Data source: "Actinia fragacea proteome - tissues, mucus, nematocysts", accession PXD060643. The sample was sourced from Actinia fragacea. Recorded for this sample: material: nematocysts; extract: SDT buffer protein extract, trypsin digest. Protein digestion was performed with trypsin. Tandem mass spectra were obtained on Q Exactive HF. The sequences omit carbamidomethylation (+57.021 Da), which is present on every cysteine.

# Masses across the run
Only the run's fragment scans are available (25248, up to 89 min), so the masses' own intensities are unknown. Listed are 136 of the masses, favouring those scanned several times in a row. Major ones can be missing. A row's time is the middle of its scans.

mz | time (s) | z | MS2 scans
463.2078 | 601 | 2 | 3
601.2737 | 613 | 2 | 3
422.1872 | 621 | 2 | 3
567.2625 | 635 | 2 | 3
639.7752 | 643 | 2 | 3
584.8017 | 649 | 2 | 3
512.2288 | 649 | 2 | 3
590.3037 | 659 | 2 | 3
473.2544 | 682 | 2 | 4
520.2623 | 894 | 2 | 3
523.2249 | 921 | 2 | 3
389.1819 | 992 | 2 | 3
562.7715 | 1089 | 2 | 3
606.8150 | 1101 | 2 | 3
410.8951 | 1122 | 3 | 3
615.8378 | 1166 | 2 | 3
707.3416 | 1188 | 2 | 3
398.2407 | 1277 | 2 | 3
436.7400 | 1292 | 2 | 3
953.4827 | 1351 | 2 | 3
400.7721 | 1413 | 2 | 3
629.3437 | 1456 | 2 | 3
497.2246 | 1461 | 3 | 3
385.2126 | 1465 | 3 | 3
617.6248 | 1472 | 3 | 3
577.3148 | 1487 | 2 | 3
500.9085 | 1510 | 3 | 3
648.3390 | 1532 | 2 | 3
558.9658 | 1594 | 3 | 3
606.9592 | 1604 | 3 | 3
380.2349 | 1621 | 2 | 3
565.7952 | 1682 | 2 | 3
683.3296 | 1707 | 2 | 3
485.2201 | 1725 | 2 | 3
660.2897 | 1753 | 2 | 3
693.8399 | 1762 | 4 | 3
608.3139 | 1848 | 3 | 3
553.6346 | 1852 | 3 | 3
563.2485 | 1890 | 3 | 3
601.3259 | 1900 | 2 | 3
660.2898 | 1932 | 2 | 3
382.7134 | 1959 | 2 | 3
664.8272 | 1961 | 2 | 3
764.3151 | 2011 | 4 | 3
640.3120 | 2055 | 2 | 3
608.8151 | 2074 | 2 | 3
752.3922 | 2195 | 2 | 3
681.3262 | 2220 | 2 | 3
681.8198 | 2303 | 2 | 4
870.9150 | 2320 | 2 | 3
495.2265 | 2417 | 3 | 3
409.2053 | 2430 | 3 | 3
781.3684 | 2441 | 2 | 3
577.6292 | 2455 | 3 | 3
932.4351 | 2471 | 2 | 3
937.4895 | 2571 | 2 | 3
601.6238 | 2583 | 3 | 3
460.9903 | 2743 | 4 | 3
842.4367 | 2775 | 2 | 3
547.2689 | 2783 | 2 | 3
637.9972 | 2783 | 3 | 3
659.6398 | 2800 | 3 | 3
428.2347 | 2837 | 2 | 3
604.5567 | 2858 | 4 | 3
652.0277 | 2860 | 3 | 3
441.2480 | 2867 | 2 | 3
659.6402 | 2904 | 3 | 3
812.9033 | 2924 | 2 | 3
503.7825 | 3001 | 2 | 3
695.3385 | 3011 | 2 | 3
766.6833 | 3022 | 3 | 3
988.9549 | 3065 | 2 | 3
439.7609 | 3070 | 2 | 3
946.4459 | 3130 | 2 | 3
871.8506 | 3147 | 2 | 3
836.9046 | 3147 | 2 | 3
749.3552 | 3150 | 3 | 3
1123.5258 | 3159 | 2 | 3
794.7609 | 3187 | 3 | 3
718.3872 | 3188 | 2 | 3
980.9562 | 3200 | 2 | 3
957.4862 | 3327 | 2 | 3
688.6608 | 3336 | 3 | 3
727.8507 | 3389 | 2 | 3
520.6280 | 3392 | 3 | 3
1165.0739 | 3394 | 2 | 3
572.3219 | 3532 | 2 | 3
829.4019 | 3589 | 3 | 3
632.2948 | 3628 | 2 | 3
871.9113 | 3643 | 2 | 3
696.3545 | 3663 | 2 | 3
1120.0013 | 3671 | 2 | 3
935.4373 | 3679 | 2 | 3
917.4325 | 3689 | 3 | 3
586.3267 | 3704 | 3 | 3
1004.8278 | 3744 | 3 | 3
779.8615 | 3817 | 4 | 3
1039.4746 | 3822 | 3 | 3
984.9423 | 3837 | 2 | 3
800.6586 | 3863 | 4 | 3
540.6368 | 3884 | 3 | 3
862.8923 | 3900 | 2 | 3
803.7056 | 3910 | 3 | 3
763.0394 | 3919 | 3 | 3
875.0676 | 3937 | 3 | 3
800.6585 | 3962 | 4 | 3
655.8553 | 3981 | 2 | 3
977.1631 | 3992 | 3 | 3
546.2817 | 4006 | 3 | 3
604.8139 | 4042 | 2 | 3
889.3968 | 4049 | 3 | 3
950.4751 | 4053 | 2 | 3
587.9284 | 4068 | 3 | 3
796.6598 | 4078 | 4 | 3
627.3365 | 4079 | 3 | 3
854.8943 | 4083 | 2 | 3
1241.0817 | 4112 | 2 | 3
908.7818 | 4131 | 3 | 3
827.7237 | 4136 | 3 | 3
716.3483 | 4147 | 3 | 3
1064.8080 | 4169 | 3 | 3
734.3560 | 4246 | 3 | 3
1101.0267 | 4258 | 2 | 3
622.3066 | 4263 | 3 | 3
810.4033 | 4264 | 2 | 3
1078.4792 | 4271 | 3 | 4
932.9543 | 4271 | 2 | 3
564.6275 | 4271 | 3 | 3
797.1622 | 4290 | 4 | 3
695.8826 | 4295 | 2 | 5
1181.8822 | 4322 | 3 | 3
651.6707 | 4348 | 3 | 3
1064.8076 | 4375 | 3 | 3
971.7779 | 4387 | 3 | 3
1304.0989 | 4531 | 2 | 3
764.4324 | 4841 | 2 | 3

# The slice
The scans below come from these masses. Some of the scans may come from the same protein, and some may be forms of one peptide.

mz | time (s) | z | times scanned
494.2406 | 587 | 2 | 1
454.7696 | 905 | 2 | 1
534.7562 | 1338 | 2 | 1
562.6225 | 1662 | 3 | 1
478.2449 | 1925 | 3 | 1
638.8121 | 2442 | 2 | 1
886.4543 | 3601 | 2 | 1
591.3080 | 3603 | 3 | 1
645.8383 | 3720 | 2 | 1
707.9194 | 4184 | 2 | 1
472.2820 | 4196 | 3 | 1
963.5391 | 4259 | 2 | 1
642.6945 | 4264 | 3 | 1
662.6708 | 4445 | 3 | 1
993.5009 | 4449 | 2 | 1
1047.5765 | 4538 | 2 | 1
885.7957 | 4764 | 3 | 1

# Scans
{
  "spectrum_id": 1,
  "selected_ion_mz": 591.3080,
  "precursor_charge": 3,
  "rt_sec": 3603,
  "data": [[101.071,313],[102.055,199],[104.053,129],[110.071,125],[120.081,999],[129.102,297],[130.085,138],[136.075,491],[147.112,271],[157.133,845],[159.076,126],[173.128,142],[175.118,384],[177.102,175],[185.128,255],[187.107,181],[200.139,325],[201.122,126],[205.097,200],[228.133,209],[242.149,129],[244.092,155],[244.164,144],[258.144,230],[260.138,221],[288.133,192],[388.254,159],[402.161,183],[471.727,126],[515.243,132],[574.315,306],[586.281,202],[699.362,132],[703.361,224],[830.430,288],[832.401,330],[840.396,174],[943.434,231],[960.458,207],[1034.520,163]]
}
Matches:
  AISAQDLLQEEGELQK, 0.99
Ion assignments: 157.133 a2+, 832.401 y7+, 101.071 Q immonium, 574.315 y5+, 129.102 y1-H2O+, 147.112 y1+, 185.128 b2+, 943.434 y8-NH3+, 258.144 y2-NH3+, 703.361 y6+, 960.458 y8+, 586.281 b6+, 102.055 E immonium, 402.161 internal SAQD, 388.254 y3+, 244.164 a3+, 130.085 y1-NH3+, 699.362 b7+, 471.727 y8-H2O++

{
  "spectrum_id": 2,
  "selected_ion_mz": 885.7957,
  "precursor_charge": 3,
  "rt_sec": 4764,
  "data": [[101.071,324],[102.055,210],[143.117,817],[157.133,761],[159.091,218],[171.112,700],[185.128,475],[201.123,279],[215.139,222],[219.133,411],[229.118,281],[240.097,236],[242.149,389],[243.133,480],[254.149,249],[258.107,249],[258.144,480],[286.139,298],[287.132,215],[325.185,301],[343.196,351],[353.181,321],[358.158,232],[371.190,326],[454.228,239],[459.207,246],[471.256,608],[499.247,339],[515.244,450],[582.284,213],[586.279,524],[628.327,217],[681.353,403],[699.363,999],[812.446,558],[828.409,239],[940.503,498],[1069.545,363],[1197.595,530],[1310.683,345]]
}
Matches:
  AISAQDLLQEQLELQQTLEDLGLS, 0.90
Ion assignments: 699.363 b7+, 143.117 internal LG-CO, 157.133 a2+, 171.112 internal LG, 471.256 b5+, 812.446 b8+, 1197.595 b11+, 586.279 b6+, 940.503 b9+, 243.133 internal LE, 258.144 y3-H2O+, 185.128 b2+, 219.133 y2+, 681.353 b7-H2O+, 242.149 internal LQ, 1069.545 b10+, 343.196 b4+, 1310.683 b12+, 499.247 internal LQEQ, 371.190 internal LQE, 101.071 Q immonium, 353.181 internal LQE-H2O, 325.185 b4-H2O+, 286.139 internal DLG, 229.118 internal DL, 201.123 y2-H2O+, 258.107 internal QE, 254.149 b3-H2O+, 459.207 internal TLED, 454.228 b5-NH3+, 240.097 internal QE-H2O, 358.158 internal LED, 215.139 internal TL, 287.132 internal SAQ, 102.055 E immonium

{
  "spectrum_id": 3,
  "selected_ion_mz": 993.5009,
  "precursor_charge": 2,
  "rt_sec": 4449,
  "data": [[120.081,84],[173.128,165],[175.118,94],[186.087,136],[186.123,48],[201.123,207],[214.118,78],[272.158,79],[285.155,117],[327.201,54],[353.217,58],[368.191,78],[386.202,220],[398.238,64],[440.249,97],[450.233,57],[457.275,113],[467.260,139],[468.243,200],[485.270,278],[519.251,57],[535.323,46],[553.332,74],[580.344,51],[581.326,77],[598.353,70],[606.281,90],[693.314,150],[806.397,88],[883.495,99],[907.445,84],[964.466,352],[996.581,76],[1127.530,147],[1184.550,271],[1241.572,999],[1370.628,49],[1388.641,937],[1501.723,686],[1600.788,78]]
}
Matches:
  SLANVLFGGYGTLSSGTGER, 0.99
Ion assignments: 1241.572 y13+, 1388.641 y14+, 1501.723 y15+, 964.466 y10+, 485.270 b5+, 1184.550 y12+, 386.202 b4+, 201.123 b2+, 468.243 b5-NH3+, 173.128 a2+, 693.314 y7+, 1127.530 y11+, 467.260 b5-H2O+, 186.087 internal AN, 285.155 internal ANV, 457.275 a5+, 175.118 y1+, 606.281 y6+, 806.397 y8+, 120.081 F immonium, 907.445 y9+, 272.158 b3+, 1600.788 y16+, 368.191 b4-H2O+, 214.118 internal NV, 581.326 b6-NH3+, 598.353 b6+, 398.238 internal LANV, 519.251 y5+, 327.201 internal NVL, 580.344 b6-H2O+, 1370.628 y14-H2O+, 186.123 internal NV-CO

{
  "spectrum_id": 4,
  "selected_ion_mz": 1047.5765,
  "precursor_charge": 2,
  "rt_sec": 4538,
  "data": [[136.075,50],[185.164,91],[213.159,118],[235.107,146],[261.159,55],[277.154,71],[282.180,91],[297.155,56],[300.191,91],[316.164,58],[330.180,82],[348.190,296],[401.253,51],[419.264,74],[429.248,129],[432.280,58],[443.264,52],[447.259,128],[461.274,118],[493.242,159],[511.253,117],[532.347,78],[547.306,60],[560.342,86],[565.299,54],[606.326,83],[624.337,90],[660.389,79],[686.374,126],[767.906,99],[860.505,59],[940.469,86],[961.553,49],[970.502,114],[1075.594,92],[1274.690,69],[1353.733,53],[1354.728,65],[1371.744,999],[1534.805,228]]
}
Matches: unknown

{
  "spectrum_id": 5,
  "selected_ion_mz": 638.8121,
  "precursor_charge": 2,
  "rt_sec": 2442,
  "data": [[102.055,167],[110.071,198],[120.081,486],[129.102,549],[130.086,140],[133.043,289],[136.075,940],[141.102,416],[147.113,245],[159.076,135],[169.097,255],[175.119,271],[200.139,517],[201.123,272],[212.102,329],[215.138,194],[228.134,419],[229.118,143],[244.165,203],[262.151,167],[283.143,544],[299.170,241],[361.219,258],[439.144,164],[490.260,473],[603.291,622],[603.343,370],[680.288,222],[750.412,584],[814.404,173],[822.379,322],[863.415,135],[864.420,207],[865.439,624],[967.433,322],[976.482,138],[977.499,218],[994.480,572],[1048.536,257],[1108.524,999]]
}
Matches:
  APNEDFIEVSR, 0.99
Ion assignments: 1108.524 y9+, 865.439 y7+, 603.291 y10++, 750.412 y6+, 994.480 y8+, 283.143 b3+, 120.081 F immonium, 490.260 y4+, 141.102 a2+, 603.343 y5+, 212.102 internal PN, 201.123 internal EV-CO, 175.119 y1+, 361.219 y3+, 169.097 b2+, 102.055 E immonium, 262.151 y2+, 229.118 internal EV

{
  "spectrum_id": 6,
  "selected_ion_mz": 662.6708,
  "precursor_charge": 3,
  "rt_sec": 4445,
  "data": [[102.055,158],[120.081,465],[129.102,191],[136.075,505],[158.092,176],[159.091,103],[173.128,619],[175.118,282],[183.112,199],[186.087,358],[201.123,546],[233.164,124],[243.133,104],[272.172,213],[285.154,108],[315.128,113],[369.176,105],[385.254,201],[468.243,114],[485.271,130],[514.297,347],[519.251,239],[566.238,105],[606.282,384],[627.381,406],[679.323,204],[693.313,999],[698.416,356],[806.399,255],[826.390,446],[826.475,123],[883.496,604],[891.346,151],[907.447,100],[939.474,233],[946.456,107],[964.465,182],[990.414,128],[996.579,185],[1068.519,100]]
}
The same neutral mass as scan 3, in a different charge state and at about the same time. The peaks in common include scan 3's b5+, y1+, y5+, y6+, y7+, y8+, y9+ and y10+.
Matches:
  SLANVLFGGYGTLSSGTGER, 0.90
Ion assignments: 693.313 y7+, 173.128 a2+, 201.123 b2+, 136.075 Y immonium, 120.081 F immonium, 606.282 y6+, 186.087 internal AN, 175.118 y1+, 806.399 y8+, 519.251 y5+, 183.112 b2-H2O+, 964.465 y10+, 158.092 y1-NH3+, 102.055 E immonium, 485.271 b5+, 468.243 b5-NH3+, 285.154 internal ANV, 946.456 y10-H2O+, 369.176 b4-NH3+, 907.447 y9+

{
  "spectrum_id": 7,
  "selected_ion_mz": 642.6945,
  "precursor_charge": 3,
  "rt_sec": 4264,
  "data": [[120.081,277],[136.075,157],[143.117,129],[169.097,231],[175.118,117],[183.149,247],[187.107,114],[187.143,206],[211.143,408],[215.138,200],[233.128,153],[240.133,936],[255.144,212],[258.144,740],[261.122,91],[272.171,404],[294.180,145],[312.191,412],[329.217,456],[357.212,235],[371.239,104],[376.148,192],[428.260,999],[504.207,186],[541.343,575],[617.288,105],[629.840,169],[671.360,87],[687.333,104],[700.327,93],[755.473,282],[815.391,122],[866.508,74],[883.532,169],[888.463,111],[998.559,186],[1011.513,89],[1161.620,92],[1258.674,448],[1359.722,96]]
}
Matches:
  VSAVPLTPYDQLTIGVPR, 0.99
Ion assignments: 428.260 y4+, 240.133 b3-H2O+, 258.144 b3+, 541.343 y5+, 329.217 a4+, 1258.674 y11+, 312.191 internal PLT, 211.143 internal PL, 272.171 y2+, 755.473 y7+, 183.149 internal PL-CO, 357.212 b4+, 169.097 b2-H2O+, 255.144 y2-NH3+, 187.143 internal LT-CO, 215.138 internal LT, 376.148 internal PYD, 998.559 y9+, 504.207 internal PYDQ, 629.840 y11++, 883.532 y8+, 136.075 Y immonium, 233.128 internal PY-CO, 294.180 internal PLT-H2O, 175.118 y1+, 187.107 b2+, 617.288 internal PYDQL, 371.239 y3+, 687.333 internal PLTPYD, 1359.722 y12+, 1161.620 y10+, 261.122 internal PY, 671.360 y12-H2O++, 866.508 y8-NH3+

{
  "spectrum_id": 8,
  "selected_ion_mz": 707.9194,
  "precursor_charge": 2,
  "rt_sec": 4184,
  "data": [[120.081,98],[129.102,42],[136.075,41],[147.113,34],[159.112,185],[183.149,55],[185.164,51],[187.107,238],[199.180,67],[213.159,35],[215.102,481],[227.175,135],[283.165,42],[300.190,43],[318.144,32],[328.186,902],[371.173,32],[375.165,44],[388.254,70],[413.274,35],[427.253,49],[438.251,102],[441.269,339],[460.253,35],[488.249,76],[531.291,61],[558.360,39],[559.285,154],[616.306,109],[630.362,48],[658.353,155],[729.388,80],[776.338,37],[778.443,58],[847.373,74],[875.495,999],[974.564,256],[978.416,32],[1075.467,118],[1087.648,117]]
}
Matches:
  DVIIVPGYGLAVAK, 0.99
Ion assignments: 875.495 y9+, 328.186 b3+, 215.102 b2+, 441.269 b4+, 974.564 y10+, 187.107 a2+, 559.285 internal PGYGLA, 227.175 internal II, 1087.648 y11+, 438.251 y9++, 488.249 internal PGYGL, 388.254 y4+, 199.180 internal II-CO, 778.443 y8+, 185.164 internal VI-CO, 375.165 internal PGYG, 300.190 a3+, 129.102 y1-H2O+, 136.075 Y immonium, 558.360 y6+, 413.274 a4+, 213.159 internal VI, 147.113 y1+, 318.144 internal PGY

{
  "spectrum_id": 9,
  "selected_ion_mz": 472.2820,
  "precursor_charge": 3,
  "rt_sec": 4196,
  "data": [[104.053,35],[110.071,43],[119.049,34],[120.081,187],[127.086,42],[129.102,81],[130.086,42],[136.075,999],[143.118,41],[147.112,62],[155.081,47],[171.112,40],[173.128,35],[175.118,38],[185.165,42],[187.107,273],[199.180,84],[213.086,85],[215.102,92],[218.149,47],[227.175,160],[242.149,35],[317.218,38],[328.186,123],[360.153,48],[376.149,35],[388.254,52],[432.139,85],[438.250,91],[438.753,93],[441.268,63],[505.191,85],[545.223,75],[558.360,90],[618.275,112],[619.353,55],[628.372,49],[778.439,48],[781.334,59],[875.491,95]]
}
The same neutral mass as scan 8, at another charge and at about the same time. The peaks in common include that scan's b3+, b4+, y1+, y4+, y6+, y8+, y9+ and y9++.
Matches:
  DVIIVPGYGLAVAK, 0.99
Ion assignments: 136.075 Y immonium, 187.107 a2+, 227.175 internal II, 328.186 b3+, 875.491 y9+, 438.753 y9++ iso1, 215.102 b2+, 438.250 y9++, 558.360 y6+, 199.180 internal II-CO, 129.102 y1-H2O+, 441.268 b4+, 147.112 y1+, 388.254 y4+, 778.439 y8+, 218.149 y2+, 155.081 internal PG, 127.086 internal PG-CO, 130.086 y1-NH3+, 143.118 internal GL-CO, 171.112 internal GL, 317.218 y3+, 242.149 internal GLA

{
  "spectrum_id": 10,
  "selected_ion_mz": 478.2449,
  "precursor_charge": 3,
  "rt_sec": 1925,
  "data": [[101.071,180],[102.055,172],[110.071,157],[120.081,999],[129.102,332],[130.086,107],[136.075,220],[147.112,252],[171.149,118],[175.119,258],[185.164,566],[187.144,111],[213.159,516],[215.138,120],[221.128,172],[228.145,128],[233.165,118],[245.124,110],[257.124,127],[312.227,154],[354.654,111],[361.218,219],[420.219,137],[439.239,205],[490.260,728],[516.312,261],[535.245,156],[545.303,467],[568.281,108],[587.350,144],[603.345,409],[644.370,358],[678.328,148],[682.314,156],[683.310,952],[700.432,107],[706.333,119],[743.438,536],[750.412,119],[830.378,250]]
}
Relative to scan 5, the neutral mass is about 156.10 Da heavier. Shared peaks include scan 5's y1+, y3+, y4+, y5+ and y6+. Shifted by that mass: that scan's b3+ to 439.239 (b4+ here).
Matches:
  RAPNEDFIEVSR, 0.99
Ion assignments: 120.081 F immonium, 683.310 b6+, 490.260 y4+, 603.345 y5+, 175.119 y1+, 830.378 b7+, 361.218 y3+, 439.239 b4+, 102.055 E immonium, 228.145 b2+, 750.412 y6+, 245.124 y2-NH3+, 568.281 b5+
Likely co-fragmented peptide: LVVVGAGGVGK [z=2] - 147.112 y1+, 213.159 b2+, 312.227 b3+, 545.303 y7+, 644.370 y8+, 743.438 y9+

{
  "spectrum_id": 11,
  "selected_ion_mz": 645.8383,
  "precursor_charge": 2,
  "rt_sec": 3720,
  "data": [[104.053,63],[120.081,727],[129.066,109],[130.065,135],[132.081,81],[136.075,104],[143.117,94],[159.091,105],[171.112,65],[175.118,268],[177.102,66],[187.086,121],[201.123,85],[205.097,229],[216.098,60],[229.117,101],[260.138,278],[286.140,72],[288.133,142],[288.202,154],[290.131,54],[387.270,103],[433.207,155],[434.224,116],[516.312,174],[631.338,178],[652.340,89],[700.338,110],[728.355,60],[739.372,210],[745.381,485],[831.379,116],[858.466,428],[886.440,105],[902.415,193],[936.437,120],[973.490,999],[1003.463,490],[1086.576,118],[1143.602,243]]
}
Matches:
  FGIDLNDEVIR, 0.99
Ion assignments: 973.490 y8+, 120.081 F immonium, 1003.463 b9+, 745.381 y6+, 858.466 y7+, 175.118 y1+, 1143.602 y10+, 205.097 b2+, 631.338 y5+, 516.312 y4+, 433.207 b4+, 288.202 y2+, 187.086 b2-H2O+, 1086.576 y9+, 387.270 y3+, 229.117 internal ID, 143.117 internal GI-CO, 201.123 internal ID-CO, 286.140 internal GID, 177.102 a2+, 171.112 internal GI, 728.355 y6-NH3+

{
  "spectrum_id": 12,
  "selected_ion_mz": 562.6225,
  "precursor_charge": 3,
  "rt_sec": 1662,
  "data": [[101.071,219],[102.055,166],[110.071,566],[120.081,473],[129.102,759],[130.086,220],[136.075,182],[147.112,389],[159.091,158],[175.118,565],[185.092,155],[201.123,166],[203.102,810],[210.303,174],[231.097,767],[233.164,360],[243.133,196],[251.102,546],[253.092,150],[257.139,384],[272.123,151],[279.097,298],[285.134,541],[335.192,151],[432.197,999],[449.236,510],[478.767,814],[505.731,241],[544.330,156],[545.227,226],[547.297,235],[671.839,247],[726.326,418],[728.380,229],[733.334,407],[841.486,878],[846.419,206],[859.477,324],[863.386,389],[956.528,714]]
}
Matches:
  TEIEEQPPSKPFQR, 0.90
Ion assignments: 478.767 y8++, 203.102 a2+, 231.097 b2+, 956.528 y8+, 175.118 y1+, 120.081 F immonium, 859.477 y7+, 671.839 y11++, 547.297 y4+, 728.380 y12++, 101.071 Q immonium, 102.055 E immonium

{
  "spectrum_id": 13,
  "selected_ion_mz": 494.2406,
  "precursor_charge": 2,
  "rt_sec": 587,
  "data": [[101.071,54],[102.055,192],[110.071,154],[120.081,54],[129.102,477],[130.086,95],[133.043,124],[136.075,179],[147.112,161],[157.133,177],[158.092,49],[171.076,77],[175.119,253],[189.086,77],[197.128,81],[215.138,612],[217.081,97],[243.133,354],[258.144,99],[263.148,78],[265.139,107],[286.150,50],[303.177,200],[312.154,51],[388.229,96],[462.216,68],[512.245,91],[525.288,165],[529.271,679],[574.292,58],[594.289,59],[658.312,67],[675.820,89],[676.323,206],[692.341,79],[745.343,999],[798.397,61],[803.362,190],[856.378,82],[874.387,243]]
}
Matches:
  LESEPEQR, 0.99
Ion assignments: 745.343 y6+, 529.271 y4+, 215.138 a2+, 243.133 b2+, 175.119 y1+, 874.387 y7+, 303.177 y2+, 102.055 E immonium, 265.139 y4++, 217.081 internal ES, 512.245 y4-NH3+, 856.378 y7-H2O+, 189.086 internal ES-CO, 658.312 y5+, 101.071 Q immonium, 312.154 b3-H2O+, 286.150 y2-NH3+, 158.092 y1-NH3+

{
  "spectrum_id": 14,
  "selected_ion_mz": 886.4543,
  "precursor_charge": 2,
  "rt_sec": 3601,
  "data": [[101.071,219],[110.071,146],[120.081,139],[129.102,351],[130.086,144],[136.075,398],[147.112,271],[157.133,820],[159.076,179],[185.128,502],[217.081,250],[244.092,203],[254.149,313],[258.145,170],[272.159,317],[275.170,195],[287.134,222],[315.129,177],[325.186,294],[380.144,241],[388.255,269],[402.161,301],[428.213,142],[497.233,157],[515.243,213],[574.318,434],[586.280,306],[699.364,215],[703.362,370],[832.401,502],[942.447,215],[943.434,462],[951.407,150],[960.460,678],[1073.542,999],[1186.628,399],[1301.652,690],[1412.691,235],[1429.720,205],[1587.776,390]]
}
The same neutral mass as scan 1, at another charge and at about the same time. Recurring here: scan 1's b6+, b7+, y1+, y3+, y5+, y6+, y7+ and y8+.
Matches:
  AISAQDLLQEEGELQK, 0.99
Ion assignments: 1073.542 y9+, 157.133 a2+, 1301.652 y11+, 960.460 y8+, 185.128 b2+, 832.401 y7+, 943.434 y8-NH3+, 574.318 y5+, 1186.628 y10+, 1587.776 y14+, 703.362 y6+, 129.102 y1-H2O+, 272.159 b3+, 254.149 b3-H2O+, 586.280 b6+, 402.161 internal SAQD, 325.186 b4-H2O+, 147.112 y1+, 388.255 y3+, 1412.691 y12-NH3+, 287.134 internal SAQ, 101.071 Q immonium, 942.447 y8-H2O+, 699.364 b7+, 1429.720 y12+, 244.092 internal QD, 275.170 y2+, 159.076 internal SA, 315.129 internal AQD, 258.145 y2-NH3+, 130.086 y1-NH3+, 428.213 internal AQDL

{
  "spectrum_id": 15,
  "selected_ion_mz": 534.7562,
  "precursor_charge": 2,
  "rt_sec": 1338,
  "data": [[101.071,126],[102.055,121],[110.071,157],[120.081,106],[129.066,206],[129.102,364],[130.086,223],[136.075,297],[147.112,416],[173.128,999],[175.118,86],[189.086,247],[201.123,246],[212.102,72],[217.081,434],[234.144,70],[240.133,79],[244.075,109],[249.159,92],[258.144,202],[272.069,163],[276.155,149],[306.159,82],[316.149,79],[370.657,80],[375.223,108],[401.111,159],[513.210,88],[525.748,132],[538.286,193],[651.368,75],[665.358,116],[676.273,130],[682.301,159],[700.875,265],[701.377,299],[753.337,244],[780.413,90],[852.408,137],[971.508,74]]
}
Matches:
  QCEIYVEK, 0.99
Ion assignments: 147.112 y1+, 129.102 y1-H2O+, 136.075 Y immonium, 130.086 y1-NH3+, 258.144 y2-H2O+, 538.286 y4+, 272.069 b2-NH3+, 401.111 b3-NH3+, 276.155 y2+, 525.748 prec-H2O++, 676.273 b5-H2O+, 101.071 a1+, 102.055 E immonium, 375.223 y3+, 780.413 y6+, 513.210 b4-H2O+, 651.368 y5+

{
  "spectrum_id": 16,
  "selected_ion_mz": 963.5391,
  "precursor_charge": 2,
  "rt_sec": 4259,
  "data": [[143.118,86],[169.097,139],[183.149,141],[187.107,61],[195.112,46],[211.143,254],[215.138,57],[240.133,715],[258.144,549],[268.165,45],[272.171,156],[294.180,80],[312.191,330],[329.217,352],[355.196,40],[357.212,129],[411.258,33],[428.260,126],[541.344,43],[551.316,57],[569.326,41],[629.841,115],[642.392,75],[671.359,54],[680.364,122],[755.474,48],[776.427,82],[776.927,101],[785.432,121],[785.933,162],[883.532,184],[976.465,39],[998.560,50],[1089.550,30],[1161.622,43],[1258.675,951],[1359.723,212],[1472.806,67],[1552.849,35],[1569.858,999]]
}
Same neutral mass as scan 7, at another charge and at about the same time. The peaks in common include scan 7's y5+, y7+, y8+, y9+, y10+, y11+, y11++ and y12+.
Matches:
  VSAVPLTPYDQLTIGVPR, 0.99
Ion assignments: 1569.858 y14+, 1258.675 y11+, 240.133 b3-H2O+, 258.144 b3+, 329.217 a4+, 312.191 internal PLT, 211.143 internal PL, 1359.723 y12+, 883.532 y8+, 785.933 y14++ iso1, 272.171 y2+, 183.149 internal PL-CO, 169.097 b2-H2O+, 357.212 b4+, 428.260 y4+, 680.364 y12++, 785.432 y14++, 629.841 y11++, 776.927 y14-H2O++ iso1, 776.427 y14-H2O++, 294.180 internal PLT-H2O, 642.392 y6+, 1472.806 y13+, 187.107 b2+, 215.138 internal LT, 671.359 y12-H2O++, 998.560 y9+, 755.474 y7+, 268.165 internal AVP, 541.344 y5+, 1161.622 y10+, 355.196 internal SAVP, 411.258 internal VPLT

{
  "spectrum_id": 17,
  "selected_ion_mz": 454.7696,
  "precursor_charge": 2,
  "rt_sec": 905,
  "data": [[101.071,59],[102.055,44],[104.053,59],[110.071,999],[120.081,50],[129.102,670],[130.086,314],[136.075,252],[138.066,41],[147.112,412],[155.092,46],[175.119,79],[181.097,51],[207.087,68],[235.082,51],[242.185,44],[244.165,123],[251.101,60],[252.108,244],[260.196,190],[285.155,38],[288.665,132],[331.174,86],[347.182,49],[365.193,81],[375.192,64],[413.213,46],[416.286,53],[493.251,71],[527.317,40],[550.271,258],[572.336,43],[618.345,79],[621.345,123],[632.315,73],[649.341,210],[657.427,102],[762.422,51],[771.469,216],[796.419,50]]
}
Matches:
  HNIQGVLK, 0.99
Ion assignments: 110.071 H immonium, 129.102 y1-H2O+, 147.112 y1+, 130.086 y1-NH3+, 550.271 b5+, 252.108 b2+, 771.469 y7+, 649.341 b6+, 260.196 y2+, 621.345 a6+, 657.427 y6+, 365.193 b3+, 632.315 b6-NH3+, 493.251 b4+, 101.071 Q immonium, 416.286 y4+, 235.082 b2-NH3+, 762.422 b7+, 347.182 b3-H2O+, 413.213 internal NIQG, 242.185 y2-H2O+, 527.317 y5-NH3+, 285.155 internal QGV

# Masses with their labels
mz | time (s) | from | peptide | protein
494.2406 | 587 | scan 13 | LESEPEQR | cAMP-dependent protein kinase type I-alpha regulatory subunit-like (A0A6P8I9I1)
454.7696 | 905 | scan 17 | HNIQGVLK | cAMP-dependent protein kinase type I-alpha regulatory subunit-like (A0A6P8I9I1)
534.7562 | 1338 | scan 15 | QCEIYVEK | cAMP-dependent protein kinase type I-alpha regulatory subunit-like (A0A6P8I9I1)
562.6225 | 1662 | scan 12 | TEIEEQPPSKPFQR | cAMP-dependent protein kinase type I-alpha regulatory subunit-like (A0A6P8I9I1)
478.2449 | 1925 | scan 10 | RAPNEDFIEVSR | cAMP-dependent protein kinase type I-alpha regulatory subunit-like (A0A6P8I9I1)
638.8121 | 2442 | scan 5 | APNEDFIEVSR | cAMP-dependent protein kinase type I-alpha regulatory subunit-like (A0A6P8I9I1)
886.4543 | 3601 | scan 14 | AISAQDLLQEEGELQK | a variant or close relative of AP complex subunit sigma (A0A6P8HNQ1)
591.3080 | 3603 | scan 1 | AISAQDLLQEEGELQK | a variant or close relative of AP complex subunit sigma (A0A6P8HNQ1)
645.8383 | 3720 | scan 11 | FGIDLNDEVIR | NAD(P) transhydrogenase, mitochondrial (A0A6P8IV90)
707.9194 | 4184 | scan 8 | DVIIVPGYGLAVAK | NAD(P) transhydrogenase, mitochondrial (A0A6P8IV90)
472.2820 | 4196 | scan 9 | DVIIVPGYGLAVAK | NAD(P) transhydrogenase, mitochondrial (A0A6P8IV90)
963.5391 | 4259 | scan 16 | VSAVPLTPYDQLTIGVPR | NAD(P) transhydrogenase, mitochondrial (A0A6P8IV90)
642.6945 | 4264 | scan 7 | VSAVPLTPYDQLTIGVPR | NAD(P) transhydrogenase, mitochondrial (A0A6P8IV90)
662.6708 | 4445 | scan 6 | SLANVLFGGYGTLSSGTGER | NAD(P) transhydrogenase, mitochondrial (A0A6P8IV90)
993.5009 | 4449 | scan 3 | SLANVLFGGYGTLSSGTGER | NAD(P) transhydrogenase, mitochondrial (A0A6P8IV90)
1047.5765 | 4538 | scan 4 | unlabelled | -
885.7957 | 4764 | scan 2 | AISAQDLLQEQLELQQTLEDLGLS | AP complex subunit sigma (A0A6P8HNQ1)

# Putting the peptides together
- Scans 1, 2 and 14: 2 peptides of AP complex subunit sigma (LOC116293371, A0A6P8HNQ1, Actinia tenebrosa) or of its close relatives.
- Scans 3, 6, 7, 8, 9, 11 and 16: 4 peptides of NAD(P) transhydrogenase, mitochondrial (LOC116305171, A0A6P8IV90, Actinia tenebrosa). These scans cover residues 67-84, 423-433, 887-906 and 930-943 of its 1091 residues.
- Scans 5, 10, 12, 13, 15 and 17: 6 peptides of cAMP-dependent protein kinase type I-alpha regulatory subunit-like (LOC116297258, A0A6P8I9I1, Actinia tenebrosa). These scans cover residues 16-31, 70-91 and 303-314 of its 378 residues.